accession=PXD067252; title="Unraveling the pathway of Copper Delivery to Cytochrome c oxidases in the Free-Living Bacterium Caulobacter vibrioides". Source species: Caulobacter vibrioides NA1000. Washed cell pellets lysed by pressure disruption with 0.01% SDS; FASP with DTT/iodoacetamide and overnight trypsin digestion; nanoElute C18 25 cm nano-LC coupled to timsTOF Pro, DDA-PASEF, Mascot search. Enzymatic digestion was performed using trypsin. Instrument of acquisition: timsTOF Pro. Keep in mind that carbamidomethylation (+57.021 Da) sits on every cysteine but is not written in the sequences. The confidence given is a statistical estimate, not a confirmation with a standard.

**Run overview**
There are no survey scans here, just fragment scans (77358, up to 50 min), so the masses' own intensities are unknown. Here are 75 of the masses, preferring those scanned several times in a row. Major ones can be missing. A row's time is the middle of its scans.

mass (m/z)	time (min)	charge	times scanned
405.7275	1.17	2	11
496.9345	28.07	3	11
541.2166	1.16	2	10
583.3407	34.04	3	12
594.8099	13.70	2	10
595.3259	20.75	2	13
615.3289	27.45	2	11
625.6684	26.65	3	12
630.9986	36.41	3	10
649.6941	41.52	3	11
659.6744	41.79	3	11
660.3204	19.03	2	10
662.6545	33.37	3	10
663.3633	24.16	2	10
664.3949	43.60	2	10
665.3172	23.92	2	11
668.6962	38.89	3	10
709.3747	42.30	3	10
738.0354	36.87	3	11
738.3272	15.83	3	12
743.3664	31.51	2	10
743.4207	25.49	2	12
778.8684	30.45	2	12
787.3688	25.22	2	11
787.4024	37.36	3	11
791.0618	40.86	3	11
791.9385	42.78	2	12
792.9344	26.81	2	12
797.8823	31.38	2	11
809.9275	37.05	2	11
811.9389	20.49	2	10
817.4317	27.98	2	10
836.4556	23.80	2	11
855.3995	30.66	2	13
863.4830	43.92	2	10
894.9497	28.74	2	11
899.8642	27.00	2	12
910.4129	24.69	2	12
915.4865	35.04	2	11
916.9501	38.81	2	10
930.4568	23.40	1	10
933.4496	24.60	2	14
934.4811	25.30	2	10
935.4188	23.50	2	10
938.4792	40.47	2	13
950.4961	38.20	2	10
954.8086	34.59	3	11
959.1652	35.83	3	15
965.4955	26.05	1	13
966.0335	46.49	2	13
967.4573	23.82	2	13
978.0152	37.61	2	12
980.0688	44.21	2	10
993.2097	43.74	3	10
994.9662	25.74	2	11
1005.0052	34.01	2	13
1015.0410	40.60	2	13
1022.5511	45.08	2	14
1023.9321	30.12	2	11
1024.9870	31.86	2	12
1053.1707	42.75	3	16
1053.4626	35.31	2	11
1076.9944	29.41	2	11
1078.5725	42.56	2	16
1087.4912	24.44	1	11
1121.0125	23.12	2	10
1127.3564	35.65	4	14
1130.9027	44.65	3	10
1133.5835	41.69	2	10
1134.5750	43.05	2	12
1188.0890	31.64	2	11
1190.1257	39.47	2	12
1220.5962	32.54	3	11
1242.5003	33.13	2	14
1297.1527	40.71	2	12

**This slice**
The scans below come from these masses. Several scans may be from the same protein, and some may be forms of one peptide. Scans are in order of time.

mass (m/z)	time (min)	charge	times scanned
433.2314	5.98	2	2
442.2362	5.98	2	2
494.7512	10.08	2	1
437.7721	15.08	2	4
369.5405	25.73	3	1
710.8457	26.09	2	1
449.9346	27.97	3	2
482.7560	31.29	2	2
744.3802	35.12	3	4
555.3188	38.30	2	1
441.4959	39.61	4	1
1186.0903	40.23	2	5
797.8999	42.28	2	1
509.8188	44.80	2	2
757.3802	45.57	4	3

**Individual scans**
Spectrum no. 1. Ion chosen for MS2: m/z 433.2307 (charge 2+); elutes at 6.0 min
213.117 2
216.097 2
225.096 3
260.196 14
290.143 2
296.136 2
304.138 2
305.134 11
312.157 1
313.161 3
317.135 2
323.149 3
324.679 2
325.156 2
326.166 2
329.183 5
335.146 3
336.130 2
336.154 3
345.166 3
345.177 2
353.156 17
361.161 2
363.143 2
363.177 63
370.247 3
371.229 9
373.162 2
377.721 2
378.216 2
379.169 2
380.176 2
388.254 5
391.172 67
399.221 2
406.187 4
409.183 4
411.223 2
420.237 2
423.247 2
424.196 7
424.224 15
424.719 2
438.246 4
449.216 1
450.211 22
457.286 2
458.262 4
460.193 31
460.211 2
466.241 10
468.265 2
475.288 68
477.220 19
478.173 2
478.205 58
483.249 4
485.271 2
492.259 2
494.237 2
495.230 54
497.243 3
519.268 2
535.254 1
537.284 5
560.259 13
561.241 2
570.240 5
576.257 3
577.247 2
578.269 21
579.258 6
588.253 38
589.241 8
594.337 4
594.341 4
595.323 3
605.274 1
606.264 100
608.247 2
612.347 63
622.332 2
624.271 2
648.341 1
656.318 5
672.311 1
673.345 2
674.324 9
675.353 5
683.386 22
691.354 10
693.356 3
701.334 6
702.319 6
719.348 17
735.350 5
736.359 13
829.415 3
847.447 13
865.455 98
Peptide: [Glu->pyro-Glu]-EAAHSQLK [0.75]; anything else [0.25]
From: Amino acid permease (CCNA_01242, A0A0H3C7N3), if the peptide is right
Annotated peaks: internal SQ 216.10, internal HS 225.10, y2 260.20, internal AHS 296.14, internal SQL 329.18, internal HSQ-H2O 335.15, internal HSQ 353.16, a4 363.18, y3-H2O 370.25, y3-NH3 371.23, b4-H2O 373.16, y3 388.25, b4 391.17, internal AHSQ 424.20, parent-H2O²⁺ 424.22, parent-NH3²⁺ 424.72, a5 450.21, y4-NH3 458.26, b5-H2O 460.19, internal HSQL 466.24, y4 475.29, b5 478.21, a6 578.27, b6-H2O 588.25, b6-NH3 589.24, y5-H2O 594.34, y5-NH3 595.32, b6 606.26, y5 612.35, y6 683.39, a7 691.35, b7-H2O 701.33, b7-NH3 702.32, b7 719.35, parent 865.46

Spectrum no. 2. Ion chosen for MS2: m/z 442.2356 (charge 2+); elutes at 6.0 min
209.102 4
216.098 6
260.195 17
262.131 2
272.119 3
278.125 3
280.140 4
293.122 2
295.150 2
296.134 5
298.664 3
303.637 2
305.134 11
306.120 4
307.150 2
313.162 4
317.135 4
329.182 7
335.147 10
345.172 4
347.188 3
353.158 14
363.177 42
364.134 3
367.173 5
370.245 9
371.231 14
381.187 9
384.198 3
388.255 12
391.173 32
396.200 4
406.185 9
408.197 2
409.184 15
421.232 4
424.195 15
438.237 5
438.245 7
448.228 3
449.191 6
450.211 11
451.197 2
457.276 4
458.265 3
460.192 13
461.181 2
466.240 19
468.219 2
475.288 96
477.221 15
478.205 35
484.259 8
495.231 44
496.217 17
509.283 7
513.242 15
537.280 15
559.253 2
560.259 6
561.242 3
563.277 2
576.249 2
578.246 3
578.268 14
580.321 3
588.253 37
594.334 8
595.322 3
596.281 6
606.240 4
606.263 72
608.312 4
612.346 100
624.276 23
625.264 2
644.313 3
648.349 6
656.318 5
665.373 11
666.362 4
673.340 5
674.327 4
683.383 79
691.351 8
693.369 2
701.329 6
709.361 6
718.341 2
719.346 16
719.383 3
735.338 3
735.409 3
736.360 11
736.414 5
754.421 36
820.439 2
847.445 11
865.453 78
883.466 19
Peptide: EAAHSQLK [0.99]
From: Amino acid permease (CCNA_01242, A0A0H3C7N3)
Annotated peaks: internal AH 209.10, internal SQ 216.10, y2 260.20, internal AHS-H2O 278.13, internal AAH 280.14, internal AHS 296.13, b6-H2O²⁺ 303.64, internal SQL 329.18, internal HSQ-H2O 335.15, internal HSQ 353.16, internal AAHS 367.17, y3-H2O 370.25, y3-NH3 371.23, a4 381.19, y3 388.26, b4-H2O 391.17, b4 409.18, internal AHSQ 424.20, y4-H2O 457.28, y4-NH3 458.27, internal HSQL 466.24, a5 468.22, y4 475.29, b5-H2O 478.21, b5 496.22, y5-H2O 594.33, y5-NH3 595.32, a6 596.28, b6-H2O 606.26, y5 612.35, b6 624.28, y6-H2O 665.37, y6-NH3 666.36, y6 683.38, b7-H2O 719.35, y7-H2O 736.41, y7 754.42, parent 883.47

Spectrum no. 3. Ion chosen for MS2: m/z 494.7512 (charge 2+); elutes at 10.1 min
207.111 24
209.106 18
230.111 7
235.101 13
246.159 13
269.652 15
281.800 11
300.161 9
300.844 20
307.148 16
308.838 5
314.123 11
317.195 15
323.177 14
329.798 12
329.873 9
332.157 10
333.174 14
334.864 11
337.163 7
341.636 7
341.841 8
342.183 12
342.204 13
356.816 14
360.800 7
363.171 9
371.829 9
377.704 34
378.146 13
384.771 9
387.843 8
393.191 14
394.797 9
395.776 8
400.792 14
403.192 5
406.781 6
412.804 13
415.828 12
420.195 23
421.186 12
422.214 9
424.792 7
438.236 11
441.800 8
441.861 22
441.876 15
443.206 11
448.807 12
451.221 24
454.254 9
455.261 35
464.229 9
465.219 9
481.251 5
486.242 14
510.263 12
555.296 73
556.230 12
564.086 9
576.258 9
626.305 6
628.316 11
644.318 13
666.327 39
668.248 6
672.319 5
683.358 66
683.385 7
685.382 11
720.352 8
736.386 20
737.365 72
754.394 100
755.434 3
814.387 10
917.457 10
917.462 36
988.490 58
Peptide: AYAQTHAAR [0.99]
From: Acyl-CoA dehydrogenase (CCNA_01167, A0A0H3C5S2)
Annotated peaks: a2 207.11, internal HA 209.11, y2 246.16, y3-NH3 300.16, y3 317.20, y6-H2O²⁺ 333.17, y6²⁺ 342.18, b7-H2O²⁺ 363.17, y7²⁺ 377.70, y4 454.25, parent-NH3²⁺ 486.24, y5 555.30, a6 644.32, y6-NH3 666.33, b6 672.32, y6 683.36, y7-H2O 736.39, y7-NH3 737.37, y7 754.39, b8 814.39, y8 917.46

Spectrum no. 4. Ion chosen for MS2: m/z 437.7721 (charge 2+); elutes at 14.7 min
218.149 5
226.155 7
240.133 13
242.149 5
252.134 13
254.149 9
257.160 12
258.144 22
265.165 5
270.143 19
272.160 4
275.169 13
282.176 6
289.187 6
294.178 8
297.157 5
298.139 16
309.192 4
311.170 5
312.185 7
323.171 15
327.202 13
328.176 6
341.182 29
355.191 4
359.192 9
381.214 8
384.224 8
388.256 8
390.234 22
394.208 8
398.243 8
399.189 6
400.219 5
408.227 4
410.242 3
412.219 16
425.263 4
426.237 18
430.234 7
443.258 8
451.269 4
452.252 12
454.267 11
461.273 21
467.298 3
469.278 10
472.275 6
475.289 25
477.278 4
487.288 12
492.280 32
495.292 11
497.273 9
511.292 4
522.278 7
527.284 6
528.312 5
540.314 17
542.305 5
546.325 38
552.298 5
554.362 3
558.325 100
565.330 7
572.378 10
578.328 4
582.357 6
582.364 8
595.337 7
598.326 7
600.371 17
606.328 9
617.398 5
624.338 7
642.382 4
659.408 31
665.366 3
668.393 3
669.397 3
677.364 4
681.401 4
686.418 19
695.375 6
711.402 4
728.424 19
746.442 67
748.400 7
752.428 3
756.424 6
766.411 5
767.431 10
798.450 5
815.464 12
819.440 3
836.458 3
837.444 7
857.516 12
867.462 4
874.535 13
Peptide: KSIASIQK [0.99]
From: Amino acid permease (CCNA_01242, A0A0H3C7N3)
Annotated peaks: internal SIA-H2O 254.15, y2-H2O 257.16, y2-NH3 258.14, internal SIA 272.16, y2 275.17, internal SIAS 359.19, y3 388.26, internal ASIQ 400.22, b5-H2O 469.28, y4 475.29, b5 487.29, y5-H2O 528.31, y5 546.33, a6 572.38, b6-H2O 582.36, b6 600.37, y6-NH3 642.38, y6 659.41, b7-NH3 711.40, b7 728.42, y7 746.44, parent 874.54

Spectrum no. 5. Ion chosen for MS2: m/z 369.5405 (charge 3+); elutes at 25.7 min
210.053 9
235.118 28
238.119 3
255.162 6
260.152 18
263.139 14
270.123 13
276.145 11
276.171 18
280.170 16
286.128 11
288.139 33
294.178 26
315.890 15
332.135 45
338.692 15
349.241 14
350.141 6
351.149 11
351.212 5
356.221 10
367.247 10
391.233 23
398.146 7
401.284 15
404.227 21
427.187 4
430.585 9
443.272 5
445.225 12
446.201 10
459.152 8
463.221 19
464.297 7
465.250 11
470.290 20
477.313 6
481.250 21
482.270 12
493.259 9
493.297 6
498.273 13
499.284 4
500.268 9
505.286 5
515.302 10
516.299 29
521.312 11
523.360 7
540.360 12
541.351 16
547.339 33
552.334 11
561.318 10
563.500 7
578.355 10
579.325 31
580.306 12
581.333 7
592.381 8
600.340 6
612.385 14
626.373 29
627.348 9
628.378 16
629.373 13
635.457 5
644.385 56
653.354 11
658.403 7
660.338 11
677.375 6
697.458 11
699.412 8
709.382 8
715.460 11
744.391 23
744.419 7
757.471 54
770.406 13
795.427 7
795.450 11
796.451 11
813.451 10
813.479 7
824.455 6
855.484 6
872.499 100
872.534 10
Peptide: HPDLPRPFK [0.99]
From: Amino acid permease (CCNA_01242, A0A0H3C7N3)
Annotated peaks: b2 235.12, y2-H2O 276.17, y2 294.18, b3-H2O 332.14, b3 350.14, internal PRP 351.21, y3 391.23, b4-H2O 445.23, b4 463.22, internal LPRP 464.30, internal DLPR 482.27, y4 547.34, internal PDLPR 579.33, y5 644.39, y6 757.47, b7-H2O 795.43, b7 813.45, y7-NH3 855.48, y7 872.50

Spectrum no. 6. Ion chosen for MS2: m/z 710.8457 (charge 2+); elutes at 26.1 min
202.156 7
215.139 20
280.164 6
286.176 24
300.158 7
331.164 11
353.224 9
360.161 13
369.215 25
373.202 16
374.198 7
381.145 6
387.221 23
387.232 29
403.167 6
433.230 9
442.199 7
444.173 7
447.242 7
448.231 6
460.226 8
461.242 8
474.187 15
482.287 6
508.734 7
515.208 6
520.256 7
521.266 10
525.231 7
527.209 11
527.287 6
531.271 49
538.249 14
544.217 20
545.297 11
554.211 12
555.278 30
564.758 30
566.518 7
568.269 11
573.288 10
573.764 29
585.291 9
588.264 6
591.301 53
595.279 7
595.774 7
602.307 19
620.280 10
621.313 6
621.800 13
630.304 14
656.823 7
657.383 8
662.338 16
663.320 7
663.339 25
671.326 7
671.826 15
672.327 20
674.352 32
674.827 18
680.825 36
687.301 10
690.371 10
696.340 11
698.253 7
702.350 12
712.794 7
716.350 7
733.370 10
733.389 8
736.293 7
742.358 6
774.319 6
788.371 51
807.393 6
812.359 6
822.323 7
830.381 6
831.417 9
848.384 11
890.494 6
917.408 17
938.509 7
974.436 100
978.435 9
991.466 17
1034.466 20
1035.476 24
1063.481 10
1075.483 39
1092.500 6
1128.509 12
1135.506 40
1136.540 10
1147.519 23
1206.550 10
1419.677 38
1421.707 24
Peptide: unknown

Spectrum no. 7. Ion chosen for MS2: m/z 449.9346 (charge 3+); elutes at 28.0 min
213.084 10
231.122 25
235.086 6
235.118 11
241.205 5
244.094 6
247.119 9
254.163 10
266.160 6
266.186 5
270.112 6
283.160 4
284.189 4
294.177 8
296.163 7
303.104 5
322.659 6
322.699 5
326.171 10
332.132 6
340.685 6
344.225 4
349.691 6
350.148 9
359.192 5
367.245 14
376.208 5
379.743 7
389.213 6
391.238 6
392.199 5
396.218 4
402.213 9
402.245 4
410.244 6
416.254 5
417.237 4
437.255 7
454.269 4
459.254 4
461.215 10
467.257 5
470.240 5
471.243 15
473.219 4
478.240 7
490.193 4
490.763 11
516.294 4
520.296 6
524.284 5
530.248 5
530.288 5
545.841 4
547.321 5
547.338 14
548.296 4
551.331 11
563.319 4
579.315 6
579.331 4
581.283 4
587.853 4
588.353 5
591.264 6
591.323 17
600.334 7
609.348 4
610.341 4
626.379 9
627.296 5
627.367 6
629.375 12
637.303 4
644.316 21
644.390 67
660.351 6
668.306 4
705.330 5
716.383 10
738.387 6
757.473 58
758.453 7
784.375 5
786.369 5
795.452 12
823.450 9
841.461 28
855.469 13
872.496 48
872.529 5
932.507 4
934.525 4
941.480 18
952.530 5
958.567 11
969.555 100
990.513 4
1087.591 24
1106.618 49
Relative to scan 5, this peptide measures about 241.18 Da heavier. Shared peaks include scan 5's y2, y3, y4, y5, y6 and y7. Moved by the same mass: that scan's b3 to 591.32 (b5 here).
Peptide: IKHPDLPRPFK [0.99]
From: Amino acid permease (CCNA_01242, A0A0H3C7N3)
Annotated peaks: y2 294.18, b5²⁺ 296.16, y5²⁺ 322.70, internal PDL 326.17, internal HPD 350.15, internal LPR 367.25, y3 391.24, internal KHPD 478.24, y4 547.34, internal PDLPR 579.33, b5 591.32, y10-NH3²⁺ 609.35, y5-NH3 627.37, y5 644.39, y6 757.47, y7-NH3 855.47, y7 872.50, y8-NH3 952.53, y8 969.56, y9 1106.62

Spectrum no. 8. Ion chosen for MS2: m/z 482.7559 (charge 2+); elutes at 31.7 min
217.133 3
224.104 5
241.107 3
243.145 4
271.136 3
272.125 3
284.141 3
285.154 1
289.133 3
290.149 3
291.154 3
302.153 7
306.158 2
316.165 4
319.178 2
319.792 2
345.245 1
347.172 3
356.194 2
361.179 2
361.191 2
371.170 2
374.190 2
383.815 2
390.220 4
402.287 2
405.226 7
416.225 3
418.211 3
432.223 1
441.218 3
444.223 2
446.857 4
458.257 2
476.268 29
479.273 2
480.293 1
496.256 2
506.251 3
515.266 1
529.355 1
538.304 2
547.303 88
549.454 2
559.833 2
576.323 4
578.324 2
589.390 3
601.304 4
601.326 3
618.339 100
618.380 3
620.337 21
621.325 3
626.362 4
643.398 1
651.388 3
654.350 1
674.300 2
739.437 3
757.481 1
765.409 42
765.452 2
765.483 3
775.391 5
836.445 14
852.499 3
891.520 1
Peptide: GAAFAAAVMR [0.99]
From: ATP-grasp domain protein (CCNA_03848, A0A0H3CDC5)
Annotated peaks: y2-NH3 289.13, internal AAF 290.15, internal AVM 302.15, y2 306.16, a4 319.18, b4 347.17, y3 405.23, b5 418.21, y4-H2O 458.26, y4 476.27, y5 547.30, y6 618.34, y7 765.41, y8 836.45

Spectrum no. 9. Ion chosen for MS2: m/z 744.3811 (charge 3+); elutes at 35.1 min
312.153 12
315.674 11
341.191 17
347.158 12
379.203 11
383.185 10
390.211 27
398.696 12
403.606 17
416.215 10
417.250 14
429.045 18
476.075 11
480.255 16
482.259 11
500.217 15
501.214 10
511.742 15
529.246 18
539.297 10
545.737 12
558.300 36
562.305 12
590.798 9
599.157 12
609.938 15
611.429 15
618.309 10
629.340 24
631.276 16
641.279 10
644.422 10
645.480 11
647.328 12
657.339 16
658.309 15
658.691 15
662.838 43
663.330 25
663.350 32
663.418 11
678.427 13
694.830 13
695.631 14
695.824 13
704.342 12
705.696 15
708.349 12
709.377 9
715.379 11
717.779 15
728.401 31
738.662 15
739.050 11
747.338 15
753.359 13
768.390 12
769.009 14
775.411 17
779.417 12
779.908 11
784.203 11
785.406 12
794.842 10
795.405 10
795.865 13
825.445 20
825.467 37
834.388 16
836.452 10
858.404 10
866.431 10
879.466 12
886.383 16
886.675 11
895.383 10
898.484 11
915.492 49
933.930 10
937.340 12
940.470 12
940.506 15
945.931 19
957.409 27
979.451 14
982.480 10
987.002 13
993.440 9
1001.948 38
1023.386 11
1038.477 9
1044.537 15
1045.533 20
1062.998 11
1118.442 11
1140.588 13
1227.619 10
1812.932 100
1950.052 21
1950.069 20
Peptide: AHGLTVEAQPWTDPVAPSQAR [0.99]
From: ATP-grasp domain protein (CCNA_03848, A0A0H3CDC5)
Annotated peaks: b4 379.20, b8²⁺ 390.21, b5 480.26, y5 558.30, y6 629.34, y12²⁺ 662.84, b13-H2O²⁺ 694.83, y7 728.40, b8 779.42, y8 825.47, y9 940.47, y11 1227.62

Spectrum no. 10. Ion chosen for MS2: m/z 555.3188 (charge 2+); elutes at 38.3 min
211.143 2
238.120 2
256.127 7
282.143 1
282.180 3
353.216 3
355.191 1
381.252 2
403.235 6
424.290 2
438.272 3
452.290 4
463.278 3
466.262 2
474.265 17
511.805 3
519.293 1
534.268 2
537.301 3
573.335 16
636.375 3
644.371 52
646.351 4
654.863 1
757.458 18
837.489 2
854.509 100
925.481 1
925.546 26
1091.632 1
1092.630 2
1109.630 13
Peptide: SPAPIAVAIDR [0.99]
From: Amino acid permease (CCNA_01242, A0A0H3C7N3)
Annotated peaks: internal PI 211.14, b3-H2O 238.12, b3 256.13, internal API 282.18, internal APIA 353.22, internal PIAV 381.25, y3 403.24, a5 438.27, internal PIAVA 452.29, y9²⁺ 463.28, b5 466.26, y4 474.27, y10²⁺ 511.81, b6-H2O 519.29, b6 537.30, y5 573.34, b7 636.38, y6 644.37, y7 757.46, y8-NH3 837.49, y8 854.51, y9 925.55, parent 1109.63

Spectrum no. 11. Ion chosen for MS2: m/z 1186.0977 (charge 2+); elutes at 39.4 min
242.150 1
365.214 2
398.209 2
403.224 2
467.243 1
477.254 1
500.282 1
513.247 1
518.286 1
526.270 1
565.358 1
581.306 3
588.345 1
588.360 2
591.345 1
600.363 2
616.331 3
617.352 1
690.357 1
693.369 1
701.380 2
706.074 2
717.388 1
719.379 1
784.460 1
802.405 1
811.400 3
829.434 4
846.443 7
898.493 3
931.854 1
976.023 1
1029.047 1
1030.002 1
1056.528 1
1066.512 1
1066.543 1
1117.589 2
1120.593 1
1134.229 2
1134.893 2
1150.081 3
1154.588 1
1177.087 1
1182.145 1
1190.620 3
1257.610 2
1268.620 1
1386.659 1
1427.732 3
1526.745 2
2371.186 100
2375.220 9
Peptide: LQAFGVTEPTAGTDTTSISTFAR [0.60]; anything else [0.40]
From: Acyl-CoA dehydrogenase (CCNA_01167, A0A0H3C5S2), if the peptide is right
Annotated peaks: b2 242.15, y4-NH3 477.25, y5 581.31, b7 717.39, b8 846.44, y20²⁺ 1030.00, y21-H2O²⁺ 1056.53, b12-H2O 1154.59, parent-H2O²⁺ 1177.09, parent 2371.19

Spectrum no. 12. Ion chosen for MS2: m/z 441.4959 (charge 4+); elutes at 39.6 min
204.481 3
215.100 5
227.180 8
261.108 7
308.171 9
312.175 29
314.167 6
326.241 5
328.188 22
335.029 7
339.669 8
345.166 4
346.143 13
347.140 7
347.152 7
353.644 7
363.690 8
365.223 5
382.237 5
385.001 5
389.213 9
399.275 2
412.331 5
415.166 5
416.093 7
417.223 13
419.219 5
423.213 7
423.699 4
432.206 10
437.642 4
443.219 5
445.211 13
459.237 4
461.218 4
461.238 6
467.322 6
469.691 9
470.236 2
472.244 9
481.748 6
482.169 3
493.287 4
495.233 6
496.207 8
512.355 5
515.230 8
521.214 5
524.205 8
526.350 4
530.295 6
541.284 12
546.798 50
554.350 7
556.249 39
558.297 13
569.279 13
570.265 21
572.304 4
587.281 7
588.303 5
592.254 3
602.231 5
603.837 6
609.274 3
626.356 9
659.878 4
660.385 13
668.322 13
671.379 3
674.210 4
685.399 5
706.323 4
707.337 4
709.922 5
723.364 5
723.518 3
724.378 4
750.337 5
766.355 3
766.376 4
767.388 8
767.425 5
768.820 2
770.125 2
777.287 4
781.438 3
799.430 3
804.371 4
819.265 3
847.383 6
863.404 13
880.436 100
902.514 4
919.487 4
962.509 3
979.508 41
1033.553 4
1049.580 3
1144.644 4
Peptide: MVDVLLLVPARDEHR [0.99]
From: ATP-grasp domain protein (CCNA_03848, A0A0H3CDC5)
Annotated peaks: y2 312.18, internal VLL 326.24, internal DVL 328.19, b3 346.14, y3-H2O 423.21, y7-NH3²⁺ 432.21, b4 445.21, y8-NH3²⁺ 481.75, b14³⁺ 530.30, y9²⁺ 546.80, y4 556.25, b5 558.30, y11²⁺ 659.88, b6 671.38, internal PARDEH 706.32, y6-NH3 766.36, y7-NH3 863.40, y7 880.44, y8 979.51

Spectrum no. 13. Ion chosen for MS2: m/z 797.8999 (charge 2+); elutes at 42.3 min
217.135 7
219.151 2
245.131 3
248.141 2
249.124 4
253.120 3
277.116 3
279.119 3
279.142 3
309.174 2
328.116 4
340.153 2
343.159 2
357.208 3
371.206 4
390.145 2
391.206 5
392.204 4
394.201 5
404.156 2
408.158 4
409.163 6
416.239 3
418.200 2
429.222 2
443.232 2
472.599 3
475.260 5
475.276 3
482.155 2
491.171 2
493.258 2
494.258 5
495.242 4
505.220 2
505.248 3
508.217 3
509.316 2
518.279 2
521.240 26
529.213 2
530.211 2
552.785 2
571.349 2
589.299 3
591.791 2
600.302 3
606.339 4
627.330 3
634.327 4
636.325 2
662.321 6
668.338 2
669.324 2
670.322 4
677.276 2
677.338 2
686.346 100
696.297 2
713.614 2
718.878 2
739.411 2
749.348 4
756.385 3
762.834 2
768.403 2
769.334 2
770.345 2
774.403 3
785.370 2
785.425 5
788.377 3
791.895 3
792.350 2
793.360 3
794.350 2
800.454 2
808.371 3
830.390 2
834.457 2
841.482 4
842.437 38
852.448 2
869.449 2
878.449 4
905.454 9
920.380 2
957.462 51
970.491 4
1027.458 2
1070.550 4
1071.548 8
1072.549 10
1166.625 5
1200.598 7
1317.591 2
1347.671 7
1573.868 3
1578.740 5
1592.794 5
Peptide: unidentified

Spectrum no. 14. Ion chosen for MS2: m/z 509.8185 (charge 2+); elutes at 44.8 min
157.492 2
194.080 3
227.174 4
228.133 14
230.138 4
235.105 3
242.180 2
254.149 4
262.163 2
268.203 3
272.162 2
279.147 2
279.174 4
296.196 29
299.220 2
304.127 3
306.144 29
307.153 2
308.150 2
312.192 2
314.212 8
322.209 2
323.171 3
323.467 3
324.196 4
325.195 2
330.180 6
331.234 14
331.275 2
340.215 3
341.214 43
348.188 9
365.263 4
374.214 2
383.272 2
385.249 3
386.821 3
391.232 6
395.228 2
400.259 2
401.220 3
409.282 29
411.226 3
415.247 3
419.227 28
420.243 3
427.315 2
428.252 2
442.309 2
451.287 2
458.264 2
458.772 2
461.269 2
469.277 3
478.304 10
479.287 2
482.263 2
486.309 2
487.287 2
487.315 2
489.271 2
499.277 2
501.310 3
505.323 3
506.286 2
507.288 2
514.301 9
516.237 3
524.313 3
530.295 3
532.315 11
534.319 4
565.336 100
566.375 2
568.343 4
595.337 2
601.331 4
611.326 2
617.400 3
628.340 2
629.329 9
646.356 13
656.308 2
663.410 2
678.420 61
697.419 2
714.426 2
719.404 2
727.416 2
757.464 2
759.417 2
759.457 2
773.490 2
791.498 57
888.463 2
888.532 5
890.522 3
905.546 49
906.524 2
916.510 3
Peptide: LNLLSFAIK [0.50]; LNLISFAIK [0.50]
From: Amino acid permease (CCNA_01242, A0A0H3C7N3)
Annotated peaks for the leading candidate: internal LL 227.17, b2 228.13, internal SFA 306.14, y3-NH3 314.21, b3-NH3 324.20, y3 331.23, b3 341.21, internal LSFA 419.23, internal NLLS 428.25, y4-NH3 461.27, y4 478.30, parent-NH3²⁺ 501.31, b5-NH3 524.31, y5 565.34, y6 678.42, y7-H2O 773.49, y7 791.50, y8-NH3 888.53, y8 905.55

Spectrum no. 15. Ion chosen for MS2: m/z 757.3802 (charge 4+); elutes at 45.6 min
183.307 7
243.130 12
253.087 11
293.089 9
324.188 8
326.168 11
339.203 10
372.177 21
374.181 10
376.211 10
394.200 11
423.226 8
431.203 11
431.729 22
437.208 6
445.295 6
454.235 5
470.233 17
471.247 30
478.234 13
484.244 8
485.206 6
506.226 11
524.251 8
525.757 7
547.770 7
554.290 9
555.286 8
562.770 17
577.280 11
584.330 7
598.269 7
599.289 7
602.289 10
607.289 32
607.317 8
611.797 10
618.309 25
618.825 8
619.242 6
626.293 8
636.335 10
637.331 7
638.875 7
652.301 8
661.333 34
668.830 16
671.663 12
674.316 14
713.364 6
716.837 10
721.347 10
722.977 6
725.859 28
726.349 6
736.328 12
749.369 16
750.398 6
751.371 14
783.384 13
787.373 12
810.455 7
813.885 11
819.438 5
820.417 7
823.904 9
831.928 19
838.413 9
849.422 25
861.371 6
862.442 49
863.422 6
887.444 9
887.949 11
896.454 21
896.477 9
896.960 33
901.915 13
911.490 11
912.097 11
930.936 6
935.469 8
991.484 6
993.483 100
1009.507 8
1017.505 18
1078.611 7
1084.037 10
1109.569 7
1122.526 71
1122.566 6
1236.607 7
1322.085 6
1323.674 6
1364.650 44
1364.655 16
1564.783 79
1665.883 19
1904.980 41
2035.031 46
Peptide: GLDHTPQLMELEVIEPDLFLEHAHDK [0.99]
From: ATP-grasp domain protein (CCNA_03848, A0A0H3CDC5)
Annotated peaks: internal PQL 339.20, internal ELE 372.18, b8²⁺ 431.73, y4 470.23, internal ELEV 471.25, y12³⁺ 484.24, b5 524.25, y9²⁺ 555.29, internal PQLME 599.29, y5 607.29, b11²⁺ 618.31, y11²⁺ 661.33, b12-NH3²⁺ 674.32, y12-H2O²⁺ 716.84, y12²⁺ 725.86, y6 736.33, b7 749.37, y14²⁺ 831.93, y7 849.42, b8 862.44, y15-H2O²⁺ 887.44, y15-NH3²⁺ 887.95, y15²⁺ 896.45, y15²⁺ isotope 896.96, b9 993.48, parent³⁺ 1009.51, y17²⁺ 1017.51, y9 1109.57, b10 1122.53, b12 1364.65, y16 1904.98

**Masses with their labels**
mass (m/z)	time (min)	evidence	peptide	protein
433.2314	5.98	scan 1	[Glu->pyro-Glu]-EAAHSQLK (uncertain)	Amino acid permease (A0A0H3C7N3), if the peptide is right
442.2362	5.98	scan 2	EAAHSQLK	Amino acid permease (A0A0H3C7N3)
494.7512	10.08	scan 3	AYAQTHAAR	Acyl-CoA dehydrogenase (A0A0H3C5S2)
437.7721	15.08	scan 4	KSIASIQK	Amino acid permease (A0A0H3C7N3)
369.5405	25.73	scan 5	HPDLPRPFK	Amino acid permease (A0A0H3C7N3)
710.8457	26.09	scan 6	unlabelled	-
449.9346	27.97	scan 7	IKHPDLPRPFK	Amino acid permease (A0A0H3C7N3)
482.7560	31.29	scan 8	GAAFAAAVMR	ATP-grasp domain protein (A0A0H3CDC5)
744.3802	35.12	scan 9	AHGLTVEAQPWTDPVAPSQAR	ATP-grasp domain protein (A0A0H3CDC5)
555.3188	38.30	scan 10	SPAPIAVAIDR	Amino acid permease (A0A0H3C7N3)
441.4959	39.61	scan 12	MVDVLLLVPARDEHR	ATP-grasp domain protein (A0A0H3CDC5)
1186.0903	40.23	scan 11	LQAFGVTEPTAGTDTTSISTFAR (uncertain)	Acyl-CoA dehydrogenase (A0A0H3C5S2), if the peptide is right
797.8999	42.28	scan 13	unlabelled	-
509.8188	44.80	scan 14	LNLLSFAIK (I or L uncertain)	Amino acid permease (A0A0H3C7N3)
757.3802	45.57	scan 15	GLDHTPQLMELEVIEPDLFLEHAHDK	ATP-grasp domain protein (A0A0H3CDC5)

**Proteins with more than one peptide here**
- Scans 2, 4, 5, 7, 10 and 14: 6 peptides of Amino acid permease (CCNA_01242, A0A0H3C7N3). These scans cover residues 10-25, 315-325, 343-351 and 443-453 of its 531 residues. Scan 1 may belong here too.
- Scans 8, 9, 12 and 15: 4 peptides of ATP-grasp domain protein (CCNA_03848, A0A0H3CDC5). These scans cover residues 1-15, 33-53 and 247-282 of its 285 residues.